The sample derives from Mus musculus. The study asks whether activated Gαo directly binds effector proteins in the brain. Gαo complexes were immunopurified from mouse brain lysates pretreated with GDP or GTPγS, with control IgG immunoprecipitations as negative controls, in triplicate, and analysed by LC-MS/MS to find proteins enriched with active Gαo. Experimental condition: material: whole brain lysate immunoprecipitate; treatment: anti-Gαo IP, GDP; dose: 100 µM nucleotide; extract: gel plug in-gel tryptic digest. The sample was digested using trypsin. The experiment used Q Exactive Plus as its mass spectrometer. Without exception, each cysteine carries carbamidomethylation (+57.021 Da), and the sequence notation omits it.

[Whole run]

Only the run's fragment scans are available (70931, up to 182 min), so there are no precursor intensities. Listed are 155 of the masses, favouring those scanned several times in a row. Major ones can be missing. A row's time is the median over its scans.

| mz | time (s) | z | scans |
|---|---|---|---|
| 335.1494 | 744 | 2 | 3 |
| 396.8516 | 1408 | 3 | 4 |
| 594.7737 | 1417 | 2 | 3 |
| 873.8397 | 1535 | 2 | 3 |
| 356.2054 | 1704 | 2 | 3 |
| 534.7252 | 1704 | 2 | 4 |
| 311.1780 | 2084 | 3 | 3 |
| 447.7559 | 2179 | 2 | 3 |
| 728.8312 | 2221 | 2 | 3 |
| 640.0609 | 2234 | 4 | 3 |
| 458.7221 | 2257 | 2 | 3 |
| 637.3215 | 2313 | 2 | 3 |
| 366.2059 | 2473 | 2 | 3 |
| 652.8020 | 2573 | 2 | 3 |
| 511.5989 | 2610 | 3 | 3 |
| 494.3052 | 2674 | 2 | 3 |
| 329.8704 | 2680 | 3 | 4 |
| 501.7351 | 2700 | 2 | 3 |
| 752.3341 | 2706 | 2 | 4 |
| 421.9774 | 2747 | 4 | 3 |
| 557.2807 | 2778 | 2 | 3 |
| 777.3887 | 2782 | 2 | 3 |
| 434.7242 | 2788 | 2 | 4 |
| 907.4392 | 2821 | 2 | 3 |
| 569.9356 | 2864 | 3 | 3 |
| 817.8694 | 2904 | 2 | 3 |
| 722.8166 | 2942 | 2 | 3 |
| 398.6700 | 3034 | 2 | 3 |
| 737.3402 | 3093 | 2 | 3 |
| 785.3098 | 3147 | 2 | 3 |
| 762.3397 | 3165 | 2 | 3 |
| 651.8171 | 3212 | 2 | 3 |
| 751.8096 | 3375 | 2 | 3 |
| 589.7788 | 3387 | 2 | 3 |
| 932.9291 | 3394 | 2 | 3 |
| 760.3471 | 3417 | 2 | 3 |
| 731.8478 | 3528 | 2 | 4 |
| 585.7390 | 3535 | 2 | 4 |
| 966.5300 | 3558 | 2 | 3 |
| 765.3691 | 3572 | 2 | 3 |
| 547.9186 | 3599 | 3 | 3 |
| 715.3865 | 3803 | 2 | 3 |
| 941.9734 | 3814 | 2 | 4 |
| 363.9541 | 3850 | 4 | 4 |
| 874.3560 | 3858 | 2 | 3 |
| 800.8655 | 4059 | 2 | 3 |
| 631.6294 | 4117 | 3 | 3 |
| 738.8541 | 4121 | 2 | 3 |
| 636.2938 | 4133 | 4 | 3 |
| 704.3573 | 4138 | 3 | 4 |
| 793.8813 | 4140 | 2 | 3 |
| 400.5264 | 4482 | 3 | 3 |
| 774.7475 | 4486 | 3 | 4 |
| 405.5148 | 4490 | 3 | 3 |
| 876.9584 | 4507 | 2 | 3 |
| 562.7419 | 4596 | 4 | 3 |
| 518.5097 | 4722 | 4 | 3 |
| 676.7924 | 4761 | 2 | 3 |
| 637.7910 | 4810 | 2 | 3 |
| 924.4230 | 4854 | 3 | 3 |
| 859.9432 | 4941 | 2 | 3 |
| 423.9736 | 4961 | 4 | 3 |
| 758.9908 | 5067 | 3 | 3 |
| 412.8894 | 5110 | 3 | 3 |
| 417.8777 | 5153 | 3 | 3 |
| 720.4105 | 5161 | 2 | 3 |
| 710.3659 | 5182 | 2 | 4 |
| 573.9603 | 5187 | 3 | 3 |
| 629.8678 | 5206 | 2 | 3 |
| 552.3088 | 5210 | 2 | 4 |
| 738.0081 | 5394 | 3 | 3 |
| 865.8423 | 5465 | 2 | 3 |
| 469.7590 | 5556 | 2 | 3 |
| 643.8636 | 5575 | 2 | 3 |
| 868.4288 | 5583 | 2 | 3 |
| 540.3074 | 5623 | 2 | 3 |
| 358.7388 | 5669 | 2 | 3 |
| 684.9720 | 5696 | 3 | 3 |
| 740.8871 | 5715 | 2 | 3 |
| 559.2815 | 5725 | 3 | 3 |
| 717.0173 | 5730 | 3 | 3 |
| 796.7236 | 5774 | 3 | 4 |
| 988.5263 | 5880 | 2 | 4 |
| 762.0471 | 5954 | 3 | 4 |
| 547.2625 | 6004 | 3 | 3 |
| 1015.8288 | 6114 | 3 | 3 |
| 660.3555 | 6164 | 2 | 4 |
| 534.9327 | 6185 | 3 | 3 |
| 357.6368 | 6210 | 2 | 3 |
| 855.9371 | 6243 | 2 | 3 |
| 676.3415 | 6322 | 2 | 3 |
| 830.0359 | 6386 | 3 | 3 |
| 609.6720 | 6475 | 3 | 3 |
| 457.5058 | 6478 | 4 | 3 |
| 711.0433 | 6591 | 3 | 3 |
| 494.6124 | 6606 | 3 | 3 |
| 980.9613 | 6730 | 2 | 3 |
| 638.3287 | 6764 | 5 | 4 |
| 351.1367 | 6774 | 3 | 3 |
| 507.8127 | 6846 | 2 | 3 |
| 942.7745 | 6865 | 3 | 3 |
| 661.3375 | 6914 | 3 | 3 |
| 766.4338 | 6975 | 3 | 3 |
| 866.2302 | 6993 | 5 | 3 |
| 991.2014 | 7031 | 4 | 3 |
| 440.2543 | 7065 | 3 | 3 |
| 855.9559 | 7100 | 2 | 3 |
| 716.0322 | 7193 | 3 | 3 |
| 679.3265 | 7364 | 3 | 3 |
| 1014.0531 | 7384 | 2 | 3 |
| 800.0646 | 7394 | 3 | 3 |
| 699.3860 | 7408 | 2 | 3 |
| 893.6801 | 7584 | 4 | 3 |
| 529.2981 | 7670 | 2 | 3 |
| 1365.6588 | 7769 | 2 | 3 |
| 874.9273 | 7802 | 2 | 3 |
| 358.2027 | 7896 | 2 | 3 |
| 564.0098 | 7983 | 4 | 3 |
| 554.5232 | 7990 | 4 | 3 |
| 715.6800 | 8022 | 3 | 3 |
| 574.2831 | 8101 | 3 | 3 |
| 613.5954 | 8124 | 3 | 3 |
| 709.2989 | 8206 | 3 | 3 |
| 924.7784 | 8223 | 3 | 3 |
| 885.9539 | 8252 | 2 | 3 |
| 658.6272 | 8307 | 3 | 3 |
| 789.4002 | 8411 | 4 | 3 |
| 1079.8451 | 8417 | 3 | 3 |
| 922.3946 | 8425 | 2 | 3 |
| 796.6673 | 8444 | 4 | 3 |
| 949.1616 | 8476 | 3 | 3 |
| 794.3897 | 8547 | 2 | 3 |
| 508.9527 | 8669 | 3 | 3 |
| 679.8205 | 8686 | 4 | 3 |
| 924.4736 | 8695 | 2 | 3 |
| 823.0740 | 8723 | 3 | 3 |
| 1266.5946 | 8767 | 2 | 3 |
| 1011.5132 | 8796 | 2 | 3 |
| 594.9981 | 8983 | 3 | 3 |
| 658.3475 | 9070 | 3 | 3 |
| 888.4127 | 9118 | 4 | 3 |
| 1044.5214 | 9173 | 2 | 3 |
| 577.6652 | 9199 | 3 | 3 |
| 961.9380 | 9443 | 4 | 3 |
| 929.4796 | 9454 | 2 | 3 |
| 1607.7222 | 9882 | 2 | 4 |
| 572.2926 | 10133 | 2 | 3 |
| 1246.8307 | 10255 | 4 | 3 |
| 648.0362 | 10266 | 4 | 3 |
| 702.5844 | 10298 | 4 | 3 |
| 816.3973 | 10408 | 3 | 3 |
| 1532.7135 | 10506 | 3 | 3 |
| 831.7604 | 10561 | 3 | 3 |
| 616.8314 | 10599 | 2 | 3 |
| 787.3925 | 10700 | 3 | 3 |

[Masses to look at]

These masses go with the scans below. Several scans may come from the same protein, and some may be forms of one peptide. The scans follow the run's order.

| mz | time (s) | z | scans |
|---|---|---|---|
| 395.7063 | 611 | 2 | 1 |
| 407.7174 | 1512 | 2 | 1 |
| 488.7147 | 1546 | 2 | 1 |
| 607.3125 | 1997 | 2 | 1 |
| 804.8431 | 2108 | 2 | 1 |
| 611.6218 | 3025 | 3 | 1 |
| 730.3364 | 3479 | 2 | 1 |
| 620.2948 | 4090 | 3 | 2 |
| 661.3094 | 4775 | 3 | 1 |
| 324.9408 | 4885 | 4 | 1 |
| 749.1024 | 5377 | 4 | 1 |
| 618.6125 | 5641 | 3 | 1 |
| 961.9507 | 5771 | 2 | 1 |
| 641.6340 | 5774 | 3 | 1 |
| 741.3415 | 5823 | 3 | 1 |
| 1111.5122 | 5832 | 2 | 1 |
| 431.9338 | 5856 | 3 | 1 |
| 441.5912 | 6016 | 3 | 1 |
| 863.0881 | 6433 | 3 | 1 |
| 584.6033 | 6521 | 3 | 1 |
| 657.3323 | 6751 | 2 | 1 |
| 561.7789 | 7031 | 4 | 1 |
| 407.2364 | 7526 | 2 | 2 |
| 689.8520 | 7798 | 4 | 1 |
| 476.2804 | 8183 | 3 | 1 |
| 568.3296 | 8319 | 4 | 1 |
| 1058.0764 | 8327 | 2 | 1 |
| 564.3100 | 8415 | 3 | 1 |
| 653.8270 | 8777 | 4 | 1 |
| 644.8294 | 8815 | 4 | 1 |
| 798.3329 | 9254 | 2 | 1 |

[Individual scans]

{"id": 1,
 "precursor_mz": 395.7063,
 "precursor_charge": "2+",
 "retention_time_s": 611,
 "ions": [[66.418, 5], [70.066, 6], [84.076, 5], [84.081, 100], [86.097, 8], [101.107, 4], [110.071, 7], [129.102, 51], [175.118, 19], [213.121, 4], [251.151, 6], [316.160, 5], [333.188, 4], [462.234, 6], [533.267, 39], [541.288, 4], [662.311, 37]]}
Peptide: KEAEASR (firm)
Protein: Unconventional myosin-XVIIIa (Myo18a, Q9JMH9)
Peak labels: imm. K-NH3 (84.081); y5 (533.267); y6 (662.311); y1 (175.118); y4 (462.234); y3-NH3 (316.160); y3 (333.188); a1 (101.107)

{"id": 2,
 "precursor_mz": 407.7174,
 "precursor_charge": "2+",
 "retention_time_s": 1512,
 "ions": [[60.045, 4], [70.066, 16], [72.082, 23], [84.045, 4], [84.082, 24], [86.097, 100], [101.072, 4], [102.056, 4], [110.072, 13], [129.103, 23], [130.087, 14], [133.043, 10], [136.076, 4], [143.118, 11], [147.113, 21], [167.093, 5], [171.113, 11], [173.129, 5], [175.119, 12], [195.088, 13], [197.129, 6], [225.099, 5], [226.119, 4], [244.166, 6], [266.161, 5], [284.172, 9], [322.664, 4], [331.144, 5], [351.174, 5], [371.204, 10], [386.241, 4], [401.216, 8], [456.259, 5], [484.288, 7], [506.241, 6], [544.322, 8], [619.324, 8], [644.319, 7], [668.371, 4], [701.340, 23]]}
Peptide: LGCLSHK (firm)
Protein: Regulator of G-protein signaling 8 (Rgs8, Q8BXT1)
Peak labels: imm. L/I (86.097); imm. K-NH3 (84.082); y1-H2O (129.103); y6 (701.340); y1 (147.113); y1-NH3 (130.087); imm. H (110.072); a2 (143.118); b2 (171.113); imm. C(cam) (133.043); y3 (371.204); y2 (284.172); y4 (484.288); y5 (644.319); b3 (331.144); int SH (225.099); y2-H2O (266.161); y6^2 (351.174); imm. S (60.045); y5^2 (322.664)

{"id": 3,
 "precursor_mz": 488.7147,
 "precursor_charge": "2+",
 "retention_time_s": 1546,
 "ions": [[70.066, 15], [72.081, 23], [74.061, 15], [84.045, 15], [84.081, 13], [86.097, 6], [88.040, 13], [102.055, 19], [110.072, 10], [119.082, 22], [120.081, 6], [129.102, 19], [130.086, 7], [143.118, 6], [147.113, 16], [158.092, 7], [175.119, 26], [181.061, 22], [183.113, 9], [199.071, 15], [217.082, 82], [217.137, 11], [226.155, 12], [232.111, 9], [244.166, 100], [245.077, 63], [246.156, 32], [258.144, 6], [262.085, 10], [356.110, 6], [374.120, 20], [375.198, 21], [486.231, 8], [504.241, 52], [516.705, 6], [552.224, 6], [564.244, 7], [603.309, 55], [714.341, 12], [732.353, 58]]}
Peptide: DEEVEEAR (firm)
Protein: Unconventional myosin-XVIIIa (Myo18a, Q9JMH9)
Peak labels: a2 (217.082); b2 (245.077); y6 (732.353); y5 (603.309); y4 (504.241); y2 (246.156); y1 (175.119); imm. V (72.081); y3 (375.198); b3 (374.120); imm. E (102.055); imm. E-H2O (84.045); a1 (88.040); y6-H2O (714.341); y4-H2O (486.231); y1-NH3 (158.092); b3-H2O (356.110)

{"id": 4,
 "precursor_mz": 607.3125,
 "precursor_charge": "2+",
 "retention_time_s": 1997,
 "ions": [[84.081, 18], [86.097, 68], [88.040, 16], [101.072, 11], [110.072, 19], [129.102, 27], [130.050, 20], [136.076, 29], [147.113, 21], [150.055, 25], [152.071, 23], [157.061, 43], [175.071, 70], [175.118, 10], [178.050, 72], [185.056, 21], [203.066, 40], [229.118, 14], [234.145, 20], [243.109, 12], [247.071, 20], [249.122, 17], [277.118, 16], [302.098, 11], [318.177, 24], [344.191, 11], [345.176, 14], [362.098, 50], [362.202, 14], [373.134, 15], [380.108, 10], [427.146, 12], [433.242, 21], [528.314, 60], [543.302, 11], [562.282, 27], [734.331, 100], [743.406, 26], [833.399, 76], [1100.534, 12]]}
Peptide: IDNQSQPLGNK (firm)
Protein: Tropomodulin-1 (Tmod1, P49813)
Peak labels: imm. L/I (86.097); y5 (528.314); y1-H2O (129.102); y7 (743.406); y3 (318.177); y1 (147.113); imm. K-NH3 (84.081); imm. D (88.040); b2 (229.118); y10 (1100.534); imm. Q (101.072)

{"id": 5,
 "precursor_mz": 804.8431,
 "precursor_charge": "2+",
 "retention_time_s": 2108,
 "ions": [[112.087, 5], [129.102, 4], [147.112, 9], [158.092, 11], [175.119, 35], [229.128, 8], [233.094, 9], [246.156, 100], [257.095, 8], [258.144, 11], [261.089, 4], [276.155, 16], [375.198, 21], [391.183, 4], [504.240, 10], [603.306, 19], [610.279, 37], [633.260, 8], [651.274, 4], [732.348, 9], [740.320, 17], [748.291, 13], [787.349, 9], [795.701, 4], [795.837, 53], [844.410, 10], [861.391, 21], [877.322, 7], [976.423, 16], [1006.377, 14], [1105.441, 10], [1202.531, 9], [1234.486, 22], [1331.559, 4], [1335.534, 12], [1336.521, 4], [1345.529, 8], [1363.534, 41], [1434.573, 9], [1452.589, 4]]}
Compared with scan 3, this peptide measures about 632.26 Da heavier. Recurring here: that scan's y1, y2, y3, y4, y5 and y6. Moved by the same mass: scan 3's b3 to 1006.377 (b8 here).
Peptide: EMESRDEEVEEAR (firm)
Protein: Unconventional myosin-XVIIIa (Myo18a, Q9JMH9)
Peak labels: y2 (246.156); precursor-H2O^2 (795.837); b11 (1363.534); y10^2 (610.279); y1 (175.119); b10 (1234.486); y3 (375.198); y7 (861.391); y5 (603.306); y12^2 (740.320); y8 (976.423); b8 (1006.377); b6 (748.291); a11 (1335.534); y1-NH3 (158.092); b9 (1105.441); y4 (504.240); a2 (233.094); y10-NH3 (1202.531); b12 (1434.573); y6 (732.348); y2-NH3 (229.128); b5 (633.260); b11-H2O (1345.529); imm. R-NH3 (112.087); b2 (261.089); y11-NH3 (1331.559)

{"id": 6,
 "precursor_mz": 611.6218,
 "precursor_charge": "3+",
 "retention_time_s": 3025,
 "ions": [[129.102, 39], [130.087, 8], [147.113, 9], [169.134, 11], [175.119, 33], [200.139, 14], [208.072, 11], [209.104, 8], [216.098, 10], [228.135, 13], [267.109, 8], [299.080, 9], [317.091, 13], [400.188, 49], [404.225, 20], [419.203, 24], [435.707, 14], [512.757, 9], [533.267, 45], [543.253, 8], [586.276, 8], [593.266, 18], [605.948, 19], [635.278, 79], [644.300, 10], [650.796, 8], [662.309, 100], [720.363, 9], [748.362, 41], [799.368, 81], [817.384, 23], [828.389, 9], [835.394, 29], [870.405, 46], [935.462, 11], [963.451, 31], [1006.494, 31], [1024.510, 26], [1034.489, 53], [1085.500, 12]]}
Peptide: RFDSELSQAHEETQR (firm)
Protein: Unconventional myosin-XVIIIa (Myo18a, Q9JMH9)
Peak labels: y5 (662.309); y6 (799.368); b5 (635.278); b9 (1034.489); y6^2 (400.188); y7 (870.405); y4 (533.267); b6 (748.362); y1 (175.119); b8 (963.451); a9 (1006.494); b7 (835.394); b3 (419.203); b7-H2O (817.384); y3 (404.225); precursor-NH3^3 (605.948); y7^2 (435.707); y9 (1085.500); a8 (935.462); y5-H2O (644.300); int SQ (216.098); a6 (720.363); y9^2 (543.253); b10^2 (586.276); int AH (209.104); b11^2 (650.796); int HE (267.109)

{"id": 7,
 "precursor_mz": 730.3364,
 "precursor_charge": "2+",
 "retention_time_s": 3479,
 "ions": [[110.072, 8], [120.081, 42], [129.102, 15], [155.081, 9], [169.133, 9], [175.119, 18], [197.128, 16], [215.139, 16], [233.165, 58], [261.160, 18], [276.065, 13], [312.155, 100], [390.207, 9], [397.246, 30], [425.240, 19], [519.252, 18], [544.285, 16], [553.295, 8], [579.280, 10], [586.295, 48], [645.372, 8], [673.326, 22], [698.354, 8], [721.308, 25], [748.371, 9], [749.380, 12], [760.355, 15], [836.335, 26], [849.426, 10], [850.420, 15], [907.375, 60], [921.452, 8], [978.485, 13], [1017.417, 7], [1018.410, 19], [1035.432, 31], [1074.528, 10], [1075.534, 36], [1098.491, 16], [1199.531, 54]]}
Peptide: [+26.0157]-LGDLQADSDESQR (good)
Protein: Unconventional myosin-XVIIIa (Myo18a, Q9JMH9)
Peak labels: b3 (312.155); y8 (907.375); y9 (1035.432); a4 (397.246); y7 (836.335); y6 (721.308); b4 (425.240); y9-NH3 (1018.410); y4 (519.252); y1 (175.119); b2 (197.128); y3 (390.207); a2 (169.133); b5 (553.295); y9-H2O (1017.417)

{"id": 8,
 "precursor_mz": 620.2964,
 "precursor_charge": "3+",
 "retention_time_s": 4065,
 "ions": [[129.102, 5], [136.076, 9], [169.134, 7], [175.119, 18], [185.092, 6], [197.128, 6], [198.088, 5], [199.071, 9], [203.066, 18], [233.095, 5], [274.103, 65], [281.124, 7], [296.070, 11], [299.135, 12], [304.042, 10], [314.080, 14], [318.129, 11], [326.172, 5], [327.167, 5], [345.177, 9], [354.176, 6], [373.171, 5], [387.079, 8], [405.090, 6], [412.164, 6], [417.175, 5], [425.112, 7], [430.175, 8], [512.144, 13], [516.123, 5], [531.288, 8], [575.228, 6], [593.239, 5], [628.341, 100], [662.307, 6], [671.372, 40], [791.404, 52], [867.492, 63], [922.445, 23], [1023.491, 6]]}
Peptide: unassigned

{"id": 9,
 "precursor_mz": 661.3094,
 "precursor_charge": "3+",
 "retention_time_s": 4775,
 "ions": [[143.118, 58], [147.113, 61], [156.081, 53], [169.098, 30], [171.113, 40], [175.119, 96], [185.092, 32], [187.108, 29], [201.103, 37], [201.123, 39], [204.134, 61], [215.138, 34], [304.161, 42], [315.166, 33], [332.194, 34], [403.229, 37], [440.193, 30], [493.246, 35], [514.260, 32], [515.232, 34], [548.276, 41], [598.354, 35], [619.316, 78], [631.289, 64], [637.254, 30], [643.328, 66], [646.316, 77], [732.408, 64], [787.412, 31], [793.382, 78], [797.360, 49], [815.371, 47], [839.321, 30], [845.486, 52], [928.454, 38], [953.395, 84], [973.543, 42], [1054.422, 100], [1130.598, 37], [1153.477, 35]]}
Peptide: KNMQEPSLTCFDQAQGK (firm)
Protein: Regulator of G-protein signaling 8 (Rgs8, Q8BXT1)
Peak labels: y7 (793.382); y6 (646.316); b5 (631.289); y1 (147.113); y2 (204.134); b7-H2O (797.360); b7 (815.371); b8 (928.454); y4 (403.229); y3 (332.194); y3-NH3 (315.166); y5-NH3 (514.260); y2-NH3 (187.108)

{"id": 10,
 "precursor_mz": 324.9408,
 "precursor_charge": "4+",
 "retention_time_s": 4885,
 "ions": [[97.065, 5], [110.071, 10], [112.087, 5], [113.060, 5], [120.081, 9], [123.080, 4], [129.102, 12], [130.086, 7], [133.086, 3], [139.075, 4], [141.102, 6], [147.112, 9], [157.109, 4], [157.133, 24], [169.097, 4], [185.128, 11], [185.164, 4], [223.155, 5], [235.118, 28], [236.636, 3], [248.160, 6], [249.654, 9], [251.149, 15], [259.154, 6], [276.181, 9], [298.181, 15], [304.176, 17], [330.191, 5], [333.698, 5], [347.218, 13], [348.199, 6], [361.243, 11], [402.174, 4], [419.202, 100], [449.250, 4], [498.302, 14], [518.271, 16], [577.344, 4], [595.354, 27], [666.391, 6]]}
Peptide: RFDVLAPHLTK (firm)
Protein: Unconventional myosin-XVIIIa (Myo18a, Q9JMH9)
Peak labels: b3 (419.202); int PH (235.118); y5 (595.354); int LA-CO (157.133); b2 (304.176); b4 (518.271); y5^2 (298.181); int HL (251.149); y4 (498.302); y1-H2O (129.102); y3 (361.243); int LA (185.128); imm. H (110.071); imm. F (120.081); y1 (147.112); a2 (276.181); y4^2 (249.654); y1-NH3 (130.086); y2 (248.160); y6 (666.391); int AP-CO (141.102); imm. R-NH3 (112.087); int HL-CO (223.155); y6^2 (333.698); int PHLT (449.250); int AP (169.097); y5-H2O (577.344); b3-NH3 (402.174)

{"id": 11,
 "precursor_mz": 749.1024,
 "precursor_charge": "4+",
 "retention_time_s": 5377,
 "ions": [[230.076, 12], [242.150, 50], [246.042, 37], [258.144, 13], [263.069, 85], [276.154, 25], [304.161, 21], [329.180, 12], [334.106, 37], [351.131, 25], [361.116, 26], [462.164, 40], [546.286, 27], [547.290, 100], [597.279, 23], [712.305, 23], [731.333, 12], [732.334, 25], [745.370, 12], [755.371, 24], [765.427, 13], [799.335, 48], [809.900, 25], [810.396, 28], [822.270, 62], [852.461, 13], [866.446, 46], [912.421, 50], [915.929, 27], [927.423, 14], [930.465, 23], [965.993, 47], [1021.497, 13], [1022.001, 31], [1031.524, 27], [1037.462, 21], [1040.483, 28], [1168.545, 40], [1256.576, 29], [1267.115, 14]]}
Peptide: DM[+15.9949]AQMNDLQAQIEESNKEKQELQEK (good)
Protein: Unconventional myosin-XVIIIa (Myo18a, Q9JMH9)
Peak labels: b2 (263.069); b7 (822.270); y16^2 (965.993); y14^2 (866.446); b4 (462.164); b3 (334.106); y13^2 iso1 (810.396); y8 (1031.524); int MND (361.116); y2 (276.154); y13^2 (809.900); y15^2 (930.465); b18-H2O^2 (1037.462); y2-H2O (258.144); y17-NH3^2 (1021.497); y12^2 (745.370)
Looks chimeric with: SLQQQLSDVCYR, 2+, precursor 748.86. Ions: b3 (329.180); y4 (597.279); y5 (712.305); y6 (799.335); y7 (912.421); y8 (1040.483); y9 (1168.545)

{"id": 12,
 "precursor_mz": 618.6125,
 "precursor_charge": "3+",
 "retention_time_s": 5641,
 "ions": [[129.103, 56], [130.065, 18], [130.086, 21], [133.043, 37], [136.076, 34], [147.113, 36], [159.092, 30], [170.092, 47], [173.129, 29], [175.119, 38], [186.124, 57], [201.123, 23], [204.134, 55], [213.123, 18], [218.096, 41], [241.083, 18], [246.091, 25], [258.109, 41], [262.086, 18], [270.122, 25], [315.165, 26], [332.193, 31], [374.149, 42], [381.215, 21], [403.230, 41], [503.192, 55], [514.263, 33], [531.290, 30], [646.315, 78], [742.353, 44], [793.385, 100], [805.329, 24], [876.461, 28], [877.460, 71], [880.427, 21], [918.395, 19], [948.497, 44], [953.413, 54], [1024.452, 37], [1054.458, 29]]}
Relative to scan 9, this peptide measures about 128.09 Da lighter. Recurring here: scan 9's y1, y2, y3, y4, y6 and y7. Moved by the same mass: that scan's b5 to 503.192 (b4 here).
Peptide: NMQEPSLTCFDQAQGK (firm)
Protein: Regulator of G-protein signaling 8 (Rgs8, Q8BXT1)
Peak labels: y7 (793.385); y6 (646.315); y2-H2O (186.124); y1-H2O (129.103); b4 (503.192); y2 (204.134); y8 (953.413); b3 (374.149); int QE (258.109); y4 (403.230); a2 (218.096); imm. C(cam) (133.043); y1 (147.113); y5-NH3 (514.263); y3 (332.193); y5 (531.290); y9 (1054.458); int SL-CO (173.129); y3-NH3 (315.165); b2 (246.091); int SL (201.123); y1-NH3 (130.086); int TC (262.086)

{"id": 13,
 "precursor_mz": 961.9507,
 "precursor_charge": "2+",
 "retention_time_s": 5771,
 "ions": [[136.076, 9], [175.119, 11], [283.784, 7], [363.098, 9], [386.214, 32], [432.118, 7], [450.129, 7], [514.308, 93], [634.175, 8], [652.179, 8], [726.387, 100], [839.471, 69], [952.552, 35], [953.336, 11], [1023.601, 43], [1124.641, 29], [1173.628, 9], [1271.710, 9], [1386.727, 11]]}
Peptide: SDSCSDFTAILPDKPNR (firm)
Protein: Regulator of G-protein signaling 8 (Rgs8, Q8BXT1)
Peak labels: y6 (726.387); y4 (514.308); y7 (839.471); y9 (1023.601); y8 (952.552); y3 (386.214); y10 (1124.641); y12 (1386.727); b9-H2O (953.336); y1 (175.119); y11 (1271.710); int DSC (363.098); b6 (652.179); b6-H2O (634.175); b4 (450.129); b4-H2O (432.118)

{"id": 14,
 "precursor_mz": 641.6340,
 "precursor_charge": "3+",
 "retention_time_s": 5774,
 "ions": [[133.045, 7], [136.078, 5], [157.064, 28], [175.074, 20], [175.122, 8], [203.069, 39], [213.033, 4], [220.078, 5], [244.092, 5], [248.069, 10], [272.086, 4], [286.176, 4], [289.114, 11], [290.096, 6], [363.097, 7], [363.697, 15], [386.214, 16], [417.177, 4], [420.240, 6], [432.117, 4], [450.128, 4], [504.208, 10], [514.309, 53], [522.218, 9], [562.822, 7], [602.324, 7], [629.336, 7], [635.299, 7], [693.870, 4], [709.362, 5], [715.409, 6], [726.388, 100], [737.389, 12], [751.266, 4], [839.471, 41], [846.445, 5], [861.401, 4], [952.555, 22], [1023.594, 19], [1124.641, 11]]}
Same neutral mass as scan 13, in a different charge state and at about the same time. Shared peaks include that scan's b4, y3, y4, y6, y7, y8, y9 and y10.
Peptide: SDSCSDFTAILPDKPNR (firm)
Protein: Regulator of G-protein signaling 8 (Rgs8, Q8BXT1)
Peak labels: y6 (726.388); y4 (514.309); y7 (839.471); y8 (952.555); y9 (1023.594); y3 (386.214); y6^2 (363.697); y13^2 (737.389); y10 (1124.641); int SC (248.069); y5 (629.336); int DSC (363.097); y10^2 (562.822); y7^2 (420.240); b3 (290.096); y6-NH3 (709.362); b3-H2O (272.086); int TAI (286.176); b4-H2O (432.117); y12^2 (693.870); b4 (450.128)

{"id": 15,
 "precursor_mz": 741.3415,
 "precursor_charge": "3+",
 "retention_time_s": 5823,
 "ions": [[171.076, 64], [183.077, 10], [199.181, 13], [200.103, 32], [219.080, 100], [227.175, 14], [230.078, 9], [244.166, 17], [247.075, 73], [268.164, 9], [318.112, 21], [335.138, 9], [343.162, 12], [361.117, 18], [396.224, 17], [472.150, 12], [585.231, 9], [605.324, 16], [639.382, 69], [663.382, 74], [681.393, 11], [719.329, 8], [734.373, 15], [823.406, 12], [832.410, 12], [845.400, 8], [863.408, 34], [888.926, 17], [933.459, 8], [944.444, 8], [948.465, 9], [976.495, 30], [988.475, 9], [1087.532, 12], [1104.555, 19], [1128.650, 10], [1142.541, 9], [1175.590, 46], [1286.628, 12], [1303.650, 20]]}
Peptide: DMAQMNDLQAQIEESNKEK (firm)
Protein: Unconventional myosin-XVIIIa (Myo18a, Q9JMH9)
Peak labels: a2 (219.080); b2 (247.075); y10 (1175.590); y7 (863.408); int AQ (200.103); y8 (976.495); b3 (318.112); y11 (1303.650); y9 (1104.555); int MND (361.117); y15^2 (888.926); y5 (605.324); y6 (734.373); y11-NH3 (1286.628); y14^2 (823.406); y9-NH3 (1087.532); int NDL (343.162); y17^2 (988.475); int ND (230.078); y7-H2O (845.400); y16-NH3^2 (944.444)

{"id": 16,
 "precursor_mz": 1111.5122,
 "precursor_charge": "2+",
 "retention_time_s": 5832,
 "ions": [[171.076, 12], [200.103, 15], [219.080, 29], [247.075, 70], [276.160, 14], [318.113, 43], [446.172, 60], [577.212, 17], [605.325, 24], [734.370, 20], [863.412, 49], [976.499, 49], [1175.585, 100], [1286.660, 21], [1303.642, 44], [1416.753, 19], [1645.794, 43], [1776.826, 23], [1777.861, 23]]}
The same neutral mass as scan 15, in a different charge state and at about the same time. The peaks in common include scan 15's b2, b3, y5, y6, y7, y8, y10 and y11.
Peptide: DMAQMNDLQAQIEESNKEK (firm)
Protein: Unconventional myosin-XVIIIa (Myo18a, Q9JMH9)
Peak labels: y10 (1175.585); b2 (247.075); b4 (446.172); y7 (863.412); y8 (976.499); y11 (1303.642); b3 (318.113); y14 (1645.794); a2 (219.080); y5 (605.325); y15 (1776.826); y6 (734.370); y12 (1416.753); b5 (577.212); int AQ (200.103); y2 (276.160)

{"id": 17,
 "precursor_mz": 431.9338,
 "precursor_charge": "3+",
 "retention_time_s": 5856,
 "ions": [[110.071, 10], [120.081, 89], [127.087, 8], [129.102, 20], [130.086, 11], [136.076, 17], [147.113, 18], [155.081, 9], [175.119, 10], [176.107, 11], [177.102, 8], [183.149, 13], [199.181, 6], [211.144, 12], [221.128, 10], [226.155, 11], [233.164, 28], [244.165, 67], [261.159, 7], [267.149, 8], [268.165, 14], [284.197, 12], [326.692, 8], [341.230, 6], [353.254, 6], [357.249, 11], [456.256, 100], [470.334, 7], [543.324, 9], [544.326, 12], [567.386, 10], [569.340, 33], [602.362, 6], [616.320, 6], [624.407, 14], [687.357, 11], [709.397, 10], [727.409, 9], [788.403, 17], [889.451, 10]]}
Peptide: RLADLTGPIIPK (firm)
Protein: Tropomodulin-1 (Tmod1, P49813)
Peak labels: b4 (456.256); y2 (244.165); b5 (569.340); y1-H2O (129.102); y1 (147.113); int GPI (268.165); y6 (624.407); int PI-CO (183.149); int PI (211.144); y5^2 (284.197); y2-H2O (226.155); y3 (357.249); y1-NH3 (130.086); y5 (567.386); b7-H2O (709.397); int GP (155.081); b7 (727.409); b2-NH3^2 (127.087); b6-H2O^2 (326.692); y4 (470.334); b3 (341.230)

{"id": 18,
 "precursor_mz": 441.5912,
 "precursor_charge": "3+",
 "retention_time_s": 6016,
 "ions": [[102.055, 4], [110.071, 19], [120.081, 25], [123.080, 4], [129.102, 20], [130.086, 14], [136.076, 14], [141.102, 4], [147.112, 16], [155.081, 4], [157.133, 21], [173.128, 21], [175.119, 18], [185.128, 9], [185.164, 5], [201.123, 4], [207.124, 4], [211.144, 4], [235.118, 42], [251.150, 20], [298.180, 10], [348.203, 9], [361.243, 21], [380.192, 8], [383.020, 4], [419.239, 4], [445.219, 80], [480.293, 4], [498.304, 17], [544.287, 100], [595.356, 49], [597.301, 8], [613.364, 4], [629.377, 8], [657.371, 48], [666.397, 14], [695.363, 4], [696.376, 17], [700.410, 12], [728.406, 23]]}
Relative to scan 10, the neutral mass is about 26.02 Da heavier. Recurring here: scan 10's y1, y3, y4, y5, y5^2 and y6. Moved by the same mass: scan 10's b3 to 445.219, b4 to 544.287.
Peptide: [+26.0157]-RFDVLAPHLTK (fair)
Protein: Unconventional myosin-XVIIIa (Myo18a, Q9JMH9), if the peptide is right
Peak labels: b4 (544.287); b3 (445.219); y5 (595.356); b5 (657.371); int PH (235.118); imm. F (120.081); b6 (728.406); y3 (361.243); int LA-CO (157.133); y1-H2O (129.102); int HL (251.150); imm. H (110.071); y4 (498.304); y1 (147.112); y1-NH3 (130.086); y6 (666.397); a6 (700.410); y5^2 (298.180); int PHL (348.203); int LA (185.128); a5 (629.377); int LAPH (419.239); int PH-CO (207.124); y4-H2O (480.293)

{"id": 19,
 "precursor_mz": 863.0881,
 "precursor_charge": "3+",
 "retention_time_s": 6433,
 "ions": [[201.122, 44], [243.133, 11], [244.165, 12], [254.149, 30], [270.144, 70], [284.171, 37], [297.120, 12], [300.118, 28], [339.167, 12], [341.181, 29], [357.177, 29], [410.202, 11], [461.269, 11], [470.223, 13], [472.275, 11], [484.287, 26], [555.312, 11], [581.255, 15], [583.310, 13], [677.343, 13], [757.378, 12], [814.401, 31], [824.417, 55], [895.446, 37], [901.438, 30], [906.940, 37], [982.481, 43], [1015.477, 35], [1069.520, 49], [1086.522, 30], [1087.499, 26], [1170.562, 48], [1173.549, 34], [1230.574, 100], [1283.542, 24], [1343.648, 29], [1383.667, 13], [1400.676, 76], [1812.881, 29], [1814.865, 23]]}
Peptide: SSLSASLEPDSLGLGSANSSQDSLHK (good)
Protein: Liprin-alpha-2 (Ppfia2, Q8BSS9)
Peak labels: y12 (1230.574); y14 (1400.676); b3-H2O (270.144); int SL (201.122); y18^2 (906.940); y2 (284.171); y9 (1015.477); y11 (1173.549); y7 (814.401); y10 (1086.522); y8 (901.438); b4-H2O (357.177); y13 (1343.648); y18 (1812.881); int PDS (300.118); y4 (484.287); int PDSLGL (583.310); y14-NH3 (1383.667); int PDSLG (470.223); y15^2 (757.378); int LE (243.133)

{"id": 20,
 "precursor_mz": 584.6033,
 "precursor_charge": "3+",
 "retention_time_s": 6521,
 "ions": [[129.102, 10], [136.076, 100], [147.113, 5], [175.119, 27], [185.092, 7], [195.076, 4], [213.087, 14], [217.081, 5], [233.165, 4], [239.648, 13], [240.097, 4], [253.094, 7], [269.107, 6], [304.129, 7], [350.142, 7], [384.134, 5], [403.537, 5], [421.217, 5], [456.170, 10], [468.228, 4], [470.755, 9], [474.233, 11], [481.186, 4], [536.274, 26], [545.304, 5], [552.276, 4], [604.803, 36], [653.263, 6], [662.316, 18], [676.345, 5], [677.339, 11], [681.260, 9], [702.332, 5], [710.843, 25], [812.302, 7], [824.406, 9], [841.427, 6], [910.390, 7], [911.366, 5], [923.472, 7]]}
Peptide: [-17.0265]-QGYPDHMVFSEFRR (firm)
Protein: Unconventional myosin-XVIIIa (Myo18a, Q9JMH9)
Peak labels: imm. Y (136.076); y9^2 (604.803); y1 (175.119); y8^2 (536.274); y11^2 (710.843); y10^2 (662.316); int PD (213.087); y3^2 (239.648); y11^3 (474.233); y5-NH3 (677.339); y7^2 (470.755); b6 (681.260); y6-NH3 (824.406); a3 (304.129); b7 (812.302); y7-NH3 (923.472); int DH (253.094); int PD-CO (185.092); a6 (653.263); int HM (269.107); y6 (841.427); int SE (217.081); y11-NH3^2 (702.332); b8 (911.366); y6^2 (421.217); y5-H2O (676.345); int DHM (384.134); int PDHM (481.186)

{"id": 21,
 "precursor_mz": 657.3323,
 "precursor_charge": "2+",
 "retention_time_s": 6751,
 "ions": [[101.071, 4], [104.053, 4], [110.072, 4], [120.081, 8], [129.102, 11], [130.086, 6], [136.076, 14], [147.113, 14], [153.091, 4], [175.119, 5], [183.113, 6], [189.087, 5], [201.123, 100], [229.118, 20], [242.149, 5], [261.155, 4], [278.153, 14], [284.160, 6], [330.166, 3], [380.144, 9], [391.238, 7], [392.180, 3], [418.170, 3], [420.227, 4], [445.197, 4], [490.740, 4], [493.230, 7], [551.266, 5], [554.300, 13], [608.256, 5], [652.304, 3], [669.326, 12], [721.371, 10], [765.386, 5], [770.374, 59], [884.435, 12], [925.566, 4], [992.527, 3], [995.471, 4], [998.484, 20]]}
Peptide: TSLQYGIMCLK (firm)
Protein: Liprin-alpha-2 (Ppfia2, Q8BSS9)
Peak labels: imm. Y (136.076); y1 (147.113); y7 (884.435); y1-H2O (129.102); y6 (721.371); y1-NH3 (130.086); b3-H2O (284.160); y4 (551.266); b2 (189.087); imm. M (104.053); y3 (420.227); y8-NH3 (995.471); imm. Q (101.071)

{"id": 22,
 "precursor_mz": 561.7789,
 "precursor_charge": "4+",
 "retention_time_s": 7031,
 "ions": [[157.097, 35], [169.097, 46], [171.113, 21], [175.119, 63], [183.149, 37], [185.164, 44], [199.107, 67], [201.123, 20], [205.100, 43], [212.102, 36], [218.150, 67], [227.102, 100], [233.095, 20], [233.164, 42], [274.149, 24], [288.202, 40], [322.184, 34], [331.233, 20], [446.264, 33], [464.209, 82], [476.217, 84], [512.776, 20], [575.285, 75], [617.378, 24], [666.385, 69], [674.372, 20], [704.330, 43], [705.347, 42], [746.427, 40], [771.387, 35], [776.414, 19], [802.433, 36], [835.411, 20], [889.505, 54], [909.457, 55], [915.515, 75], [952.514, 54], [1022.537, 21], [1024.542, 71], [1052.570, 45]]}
Peptide: KAM[+15.9949]EVEMEDLHLQIDDIAK (firm)
Protein: Unconventional myosin-XVIIIa (Myo18a, Q9JMH9)
Peak labels: b4 (476.217); y8 (915.515); b5 (575.285); y2 (218.150); y9 (1052.570); b6 (704.330); y7 (802.433); y4 (446.264); y14^2 (835.411); y3 (331.233); y2-NH3 (201.123); y6 (674.372)

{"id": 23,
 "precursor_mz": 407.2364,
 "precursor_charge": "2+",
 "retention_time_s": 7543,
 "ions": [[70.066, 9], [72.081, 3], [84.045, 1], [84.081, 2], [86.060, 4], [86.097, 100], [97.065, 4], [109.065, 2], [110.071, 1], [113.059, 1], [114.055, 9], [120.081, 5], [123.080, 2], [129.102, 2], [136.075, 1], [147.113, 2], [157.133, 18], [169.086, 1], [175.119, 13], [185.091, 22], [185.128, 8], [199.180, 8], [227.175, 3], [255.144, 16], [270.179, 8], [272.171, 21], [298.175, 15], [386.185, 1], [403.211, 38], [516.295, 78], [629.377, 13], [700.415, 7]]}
Peptide: [+42.0106]-AALLMPR (firm)
Protein: Regulator of G-protein signaling 8 (Rgs8, Q8BXT1)
Peak labels: imm. L/I (86.097); y4 (516.295); y3 (403.211); b2 (185.091); y2 (272.171); int AL-CO (157.133); y2-NH3 (255.144); b3 (298.175); y5 (629.377); y1 (175.119); b1 (114.055); imm. P (70.066); a3 (270.179); int AL (185.128); int LL-CO (199.180); y6 (700.415); a1 (86.060); int LL (227.175); y3-NH3 (386.185)

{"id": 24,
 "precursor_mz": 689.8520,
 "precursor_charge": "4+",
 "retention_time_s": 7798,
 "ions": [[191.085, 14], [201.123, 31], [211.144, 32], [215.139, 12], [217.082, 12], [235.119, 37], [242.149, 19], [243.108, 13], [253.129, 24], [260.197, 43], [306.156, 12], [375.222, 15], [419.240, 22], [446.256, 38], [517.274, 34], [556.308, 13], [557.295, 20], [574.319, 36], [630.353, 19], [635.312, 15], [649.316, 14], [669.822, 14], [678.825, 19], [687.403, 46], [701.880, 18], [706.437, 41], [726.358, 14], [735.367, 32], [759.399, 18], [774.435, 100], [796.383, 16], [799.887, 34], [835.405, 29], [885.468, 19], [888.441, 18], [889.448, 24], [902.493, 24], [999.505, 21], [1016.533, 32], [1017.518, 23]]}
Peptide: KKHELEM[+15.9949]DLESLEAANQSLQADLK (firm)
Protein: Unconventional myosin-XVIIIa (Myo18a, Q9JMH9)
Peak labels: y7 (774.435); y6 (687.403); y2 (260.197); y4 (446.256); y5 (574.319); b13^2 (799.887); b12^2 (735.367); y9 (1016.533); int SL (201.123); b14^2 (835.405); y8 (902.493); y9-NH3 (999.505); y5-NH3 (557.295); b11^2 (678.825); int LQ (242.149); y8-NH3 (885.468); y3 (375.222); b10^2 (635.312); b12-H2O^2 (726.358); b11-H2O^2 (669.822); int NQ (243.108); y5-H2O (556.308); int ES (217.082)

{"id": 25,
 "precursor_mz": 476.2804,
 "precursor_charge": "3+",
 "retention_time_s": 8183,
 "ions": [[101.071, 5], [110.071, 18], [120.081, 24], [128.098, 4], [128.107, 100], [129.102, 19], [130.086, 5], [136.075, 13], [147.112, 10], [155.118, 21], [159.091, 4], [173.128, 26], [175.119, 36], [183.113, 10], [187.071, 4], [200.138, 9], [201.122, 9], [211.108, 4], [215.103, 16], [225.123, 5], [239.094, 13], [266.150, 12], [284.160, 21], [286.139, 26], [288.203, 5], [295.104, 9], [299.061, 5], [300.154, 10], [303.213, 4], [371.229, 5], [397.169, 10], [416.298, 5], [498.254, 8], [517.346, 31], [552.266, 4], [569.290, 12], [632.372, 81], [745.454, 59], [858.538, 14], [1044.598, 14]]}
Peptide: [+42.0106]-LQVDALIDTIKR (good)
Protein: Unconventional myosin-XVIIIa (Myo18a, Q9JMH9)
Peak labels: a1 (128.107); y5 (632.372); y6 (745.454); y1 (175.119); y4 (517.346); int VDA (286.139); b2 (284.160); int VD (215.103); y9 (1044.598); y7 (858.538); b2-H2O (266.150); b5 (569.290); int DAL (300.154); y3-NH3^2 (200.138); b4 (498.254); imm. Q (101.071); y3 (416.298); y2 (303.213); int DA (187.071); b5-NH3 (552.266)

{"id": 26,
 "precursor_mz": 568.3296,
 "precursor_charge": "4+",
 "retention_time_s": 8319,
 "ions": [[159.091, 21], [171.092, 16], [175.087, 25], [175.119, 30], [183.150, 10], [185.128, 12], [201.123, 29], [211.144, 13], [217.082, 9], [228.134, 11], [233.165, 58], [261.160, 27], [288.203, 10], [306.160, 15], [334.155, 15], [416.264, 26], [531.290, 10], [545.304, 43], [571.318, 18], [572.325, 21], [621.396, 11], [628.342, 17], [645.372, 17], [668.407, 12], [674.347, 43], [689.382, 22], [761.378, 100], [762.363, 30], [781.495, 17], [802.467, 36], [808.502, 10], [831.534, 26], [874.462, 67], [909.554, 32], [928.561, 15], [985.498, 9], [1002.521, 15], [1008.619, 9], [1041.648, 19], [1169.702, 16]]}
Peptide: LFTTVRPLIQVQLSEEQIR (firm)
Protein: Unconventional myosin-XVIIIa (Myo18a, Q9JMH9)
Peak labels: y6 (761.378); y7 (874.462); a2 (233.165); y5 (674.347); y4 (545.304); y1 (175.119); int TV (201.123); b2 (261.160); y3 (416.264); b9 (1041.648); b10 (1169.702); y8 (1002.521); b8 (928.561); int PL (211.144); int QV (228.134); int PL-CO (183.150); y2 (288.203); y8-NH3 (985.498); int SE (217.082)

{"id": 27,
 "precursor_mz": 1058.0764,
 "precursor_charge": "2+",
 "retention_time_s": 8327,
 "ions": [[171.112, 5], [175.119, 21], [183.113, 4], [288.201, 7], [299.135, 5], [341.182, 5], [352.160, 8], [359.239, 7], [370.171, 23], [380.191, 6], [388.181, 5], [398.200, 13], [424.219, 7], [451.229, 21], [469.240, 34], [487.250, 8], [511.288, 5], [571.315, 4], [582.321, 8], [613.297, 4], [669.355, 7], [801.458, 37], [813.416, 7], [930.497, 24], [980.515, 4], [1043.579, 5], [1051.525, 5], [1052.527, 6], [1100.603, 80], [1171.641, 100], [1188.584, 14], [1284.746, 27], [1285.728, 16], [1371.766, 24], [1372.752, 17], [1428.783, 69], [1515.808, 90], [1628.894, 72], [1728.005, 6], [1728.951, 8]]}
Peptide: AGSATVLSGSIAGLEGGSQLALR (firm)
Protein: Unconventional myosin-XVIIIa (Myo18a, Q9JMH9)
Peak labels: y12 (1171.641); y16 (1515.808); y11 (1100.603); y17 (1628.894); y15 (1428.783); y8 (801.458); b6-H2O (469.240); y9 (930.497); y14 (1371.766); b5-H2O (370.171); y1 (175.119); b7-H2O (582.321); b6 (487.250); y2 (288.201); b10-H2O (813.416); y3 (359.239); b8-H2O (669.355); int GL (171.112); y10 (1043.579); b5 (388.181)

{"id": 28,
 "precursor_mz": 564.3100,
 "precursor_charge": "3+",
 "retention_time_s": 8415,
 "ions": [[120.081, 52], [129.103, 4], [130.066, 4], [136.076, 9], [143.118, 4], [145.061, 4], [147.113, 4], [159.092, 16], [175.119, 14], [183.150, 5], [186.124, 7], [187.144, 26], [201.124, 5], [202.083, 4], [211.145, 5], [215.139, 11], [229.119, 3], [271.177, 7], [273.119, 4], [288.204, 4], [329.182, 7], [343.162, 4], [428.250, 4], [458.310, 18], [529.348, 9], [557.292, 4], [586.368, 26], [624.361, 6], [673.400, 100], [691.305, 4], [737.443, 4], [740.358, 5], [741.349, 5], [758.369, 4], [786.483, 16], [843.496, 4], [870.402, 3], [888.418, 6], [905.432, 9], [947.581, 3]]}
Peptide: TLNVESNFISGAGILR (firm)
Protein: Tropomodulin-1 (Tmod1, P49813)
Peak labels: y7 (673.400); imm. F (120.081); a2 (187.144); y6 (586.368); y4 (458.310); y8 (786.483); y1 (175.119); b2 (215.139); y5 (529.348); b8 (905.432); b3 (329.182); y2-NH3 (271.177); b8-NH3 (888.418); int IS (201.124); b7-H2O (740.358); b7-NH3 (741.349); b4 (428.250); y2 (288.204); b5 (557.292); int SG (145.061); int SGAG (273.119); int NVE (343.162); b7 (758.369); int SN (202.083); int VE (229.119)

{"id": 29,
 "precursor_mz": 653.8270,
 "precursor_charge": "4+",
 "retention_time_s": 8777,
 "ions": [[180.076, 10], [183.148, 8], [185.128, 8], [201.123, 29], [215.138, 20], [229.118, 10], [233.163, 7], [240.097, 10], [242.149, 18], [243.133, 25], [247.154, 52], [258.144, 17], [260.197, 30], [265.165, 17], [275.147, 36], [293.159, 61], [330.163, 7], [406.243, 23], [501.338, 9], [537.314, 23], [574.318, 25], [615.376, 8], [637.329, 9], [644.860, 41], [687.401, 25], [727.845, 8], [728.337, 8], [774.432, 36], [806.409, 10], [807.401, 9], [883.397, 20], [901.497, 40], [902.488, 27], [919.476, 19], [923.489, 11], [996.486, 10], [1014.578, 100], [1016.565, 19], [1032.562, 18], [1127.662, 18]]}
Relative to scan 24, the neutral mass is about 144.10 Da lighter. The peaks in common include that scan's y2, y5, y6, y7 and y8. Moved by the same mass, divided by the ion's charge: scan 24's b13^2 to 727.845 (b12^2 here).
Peptide: KHELEMDLESLEAANQSLQADLK (good)
Protein: Unconventional myosin-XVIIIa (Myo18a, Q9JMH9)
Peak labels: y7 (774.432); y2 (260.197); y8 (902.488); y6 (687.401); y5 (574.318); b7 (883.397); b8 (996.486); b5 (637.329); b12^2 (727.845); int LES (330.163)

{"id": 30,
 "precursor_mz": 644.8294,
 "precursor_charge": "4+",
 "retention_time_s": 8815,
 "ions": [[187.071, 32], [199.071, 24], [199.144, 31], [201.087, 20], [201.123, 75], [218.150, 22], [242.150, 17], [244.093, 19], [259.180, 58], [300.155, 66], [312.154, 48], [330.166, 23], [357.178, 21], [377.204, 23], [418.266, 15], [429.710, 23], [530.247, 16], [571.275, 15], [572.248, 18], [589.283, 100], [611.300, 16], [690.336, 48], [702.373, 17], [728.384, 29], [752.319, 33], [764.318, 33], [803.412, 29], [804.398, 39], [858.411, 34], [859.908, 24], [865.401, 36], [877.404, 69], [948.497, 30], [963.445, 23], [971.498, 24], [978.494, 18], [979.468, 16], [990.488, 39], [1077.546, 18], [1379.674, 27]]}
Peptide: VVSLEAELQDISSQESKDEASLAK (good)
Protein: Unconventional myosin-XVIIIa (Myo18a, Q9JMH9)
Peak labels: y2-NH3 (201.123); int SLE-H2O (312.154); y13^2 (690.336); y15^2 (804.398); b2 (199.144); y9 (948.497); b7 (728.384); y13 (1379.674); y16-NH3^2 (859.908); int SLE (330.166); y2 (218.150); int LQD (357.178); y10 (1077.546); y4 (418.266)

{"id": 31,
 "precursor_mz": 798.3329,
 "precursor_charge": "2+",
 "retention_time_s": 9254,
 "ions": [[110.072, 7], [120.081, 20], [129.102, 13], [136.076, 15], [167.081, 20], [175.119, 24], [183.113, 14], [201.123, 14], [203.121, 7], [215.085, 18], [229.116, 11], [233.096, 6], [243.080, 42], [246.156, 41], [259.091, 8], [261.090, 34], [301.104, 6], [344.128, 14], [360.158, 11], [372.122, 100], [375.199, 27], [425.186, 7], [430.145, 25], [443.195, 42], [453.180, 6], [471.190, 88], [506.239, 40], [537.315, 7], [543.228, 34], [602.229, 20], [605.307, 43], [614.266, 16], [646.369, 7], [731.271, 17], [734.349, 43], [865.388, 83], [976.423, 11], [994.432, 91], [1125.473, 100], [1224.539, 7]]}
Peptide: [-17.0265]-QMEVMEMEVMEAR (firm)
Protein: Unconventional myosin-XVIIIa (Myo18a, Q9JMH9)
Peak labels: b3 (372.122); y9 (1125.473); y8 (994.432); b4 (471.190); y7 (865.388); y6 (734.349); y5 (605.307); a4 (443.195); b2 (243.080); y2 (246.156); y4 (506.239); int ME (261.090); y3 (375.199); y1 (175.119); b5 (602.229); a2 (215.085); b6 (731.271); a3 (344.128); int EV-CO (201.123); int MEV (360.158); int EV (229.116); y8-H2O (976.423); y10 (1224.539); int ME-CO (233.096); b4-H2O (453.180)

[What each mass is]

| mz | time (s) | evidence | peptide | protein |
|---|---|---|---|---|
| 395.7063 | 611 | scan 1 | KEAEASR | Myo18a |
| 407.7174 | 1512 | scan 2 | LGCLSHK | Rgs8 |
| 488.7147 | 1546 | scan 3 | DEEVEEAR | Myo18a |
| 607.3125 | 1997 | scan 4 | IDNQSQPLGNK | Tmod1 |
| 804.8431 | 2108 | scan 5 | EMESRDEEVEEAR | Myo18a |
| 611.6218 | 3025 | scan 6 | RFDSELSQAHEETQR | Myo18a |
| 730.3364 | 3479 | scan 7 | [+26.0157]-LGDLQADSDESQR | Myo18a |
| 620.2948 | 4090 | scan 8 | no label | - |
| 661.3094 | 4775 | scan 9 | KNMQEPSLTCFDQAQGK | Rgs8 |
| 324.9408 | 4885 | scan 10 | RFDVLAPHLTK | Myo18a |
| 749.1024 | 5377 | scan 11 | DM[+15.9949]AQMNDLQAQIEESNKEKQELQEK | Myo18a |
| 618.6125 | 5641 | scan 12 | NMQEPSLTCFDQAQGK | Rgs8 |
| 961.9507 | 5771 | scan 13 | SDSCSDFTAILPDKPNR | Rgs8 |
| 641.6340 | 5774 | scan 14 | SDSCSDFTAILPDKPNR | Rgs8 |
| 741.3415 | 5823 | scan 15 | DMAQMNDLQAQIEESNKEK | Myo18a |
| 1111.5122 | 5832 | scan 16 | DMAQMNDLQAQIEESNKEK | Myo18a |
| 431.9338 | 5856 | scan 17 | RLADLTGPIIPK | Tmod1 |
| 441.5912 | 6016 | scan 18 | [+26.0157]-RFDVLAPHLTK (uncertain) | Myo18a, if the peptide is right |
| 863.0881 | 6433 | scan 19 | SSLSASLEPDSLGLGSANSSQDSLHK | Ppfia2 |
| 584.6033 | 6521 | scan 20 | [-17.0265]-QGYPDHMVFSEFRR | Myo18a |
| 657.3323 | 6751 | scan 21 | TSLQYGIMCLK | Ppfia2 |
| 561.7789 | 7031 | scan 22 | KAM[+15.9949]EVEMEDLHLQIDDIAK | Myo18a |
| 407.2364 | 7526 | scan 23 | [+42.0106]-AALLMPR | Rgs8 |
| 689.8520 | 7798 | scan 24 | KKHELEM[+15.9949]DLESLEAANQSLQADLK | Myo18a |
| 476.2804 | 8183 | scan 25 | [+42.0106]-LQVDALIDTIKR | Myo18a |
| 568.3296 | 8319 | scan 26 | LFTTVRPLIQVQLSEEQIR | Myo18a |
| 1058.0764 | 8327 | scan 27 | AGSATVLSGSIAGLEGGSQLALR | Myo18a |
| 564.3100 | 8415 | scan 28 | TLNVESNFISGAGILR | Tmod1 |
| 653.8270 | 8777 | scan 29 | KHELEMDLESLEAANQSLQADLK | Myo18a |
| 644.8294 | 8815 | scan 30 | VVSLEAELQDISSQESKDEASLAK | Myo18a |
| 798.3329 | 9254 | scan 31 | [-17.0265]-QMEVMEMEVMEAR | Myo18a |

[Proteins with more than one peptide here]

- Scans 1, 3, 5, 6, 7, 10, 11, 15, 16, 20, 22, 24, 25, 26, 27, 29, 30 and 31: 17 peptides of Unconventional myosin-XVIIIa (Myo18a, Q9JMH9). These scans cover residues 974-996, 1023-1034, 1106-1130, 1235-1253, 1335-1347, 1407-1419, 1458-1472, 1512-1535, 1585-1597, 1703-1721, 1768-1792 and 1889-1919 of its 2050 residues. Scan 18 may belong here too.
- Scans 2, 9, 12, 13, 14 and 23: 5 peptides of Regulator of G-protein signaling 8 (Rgs8, Q8BXT1). These scans cover residues 2-8, 17-40 and 133-149 of its 180 residues.
- Scans 4, 17 and 28: 3 peptides of Tropomodulin-1 (Tmod1, P49813). These scans cover residues 256-271, 287-297 and 343-354 of its 359 residues.
- Scans 19 and 21: 2 peptides of Liprin-alpha-2 (Ppfia2, Q8BSS9). These scans cover residues 798-823 and 1072-1082 of its 1257 residues.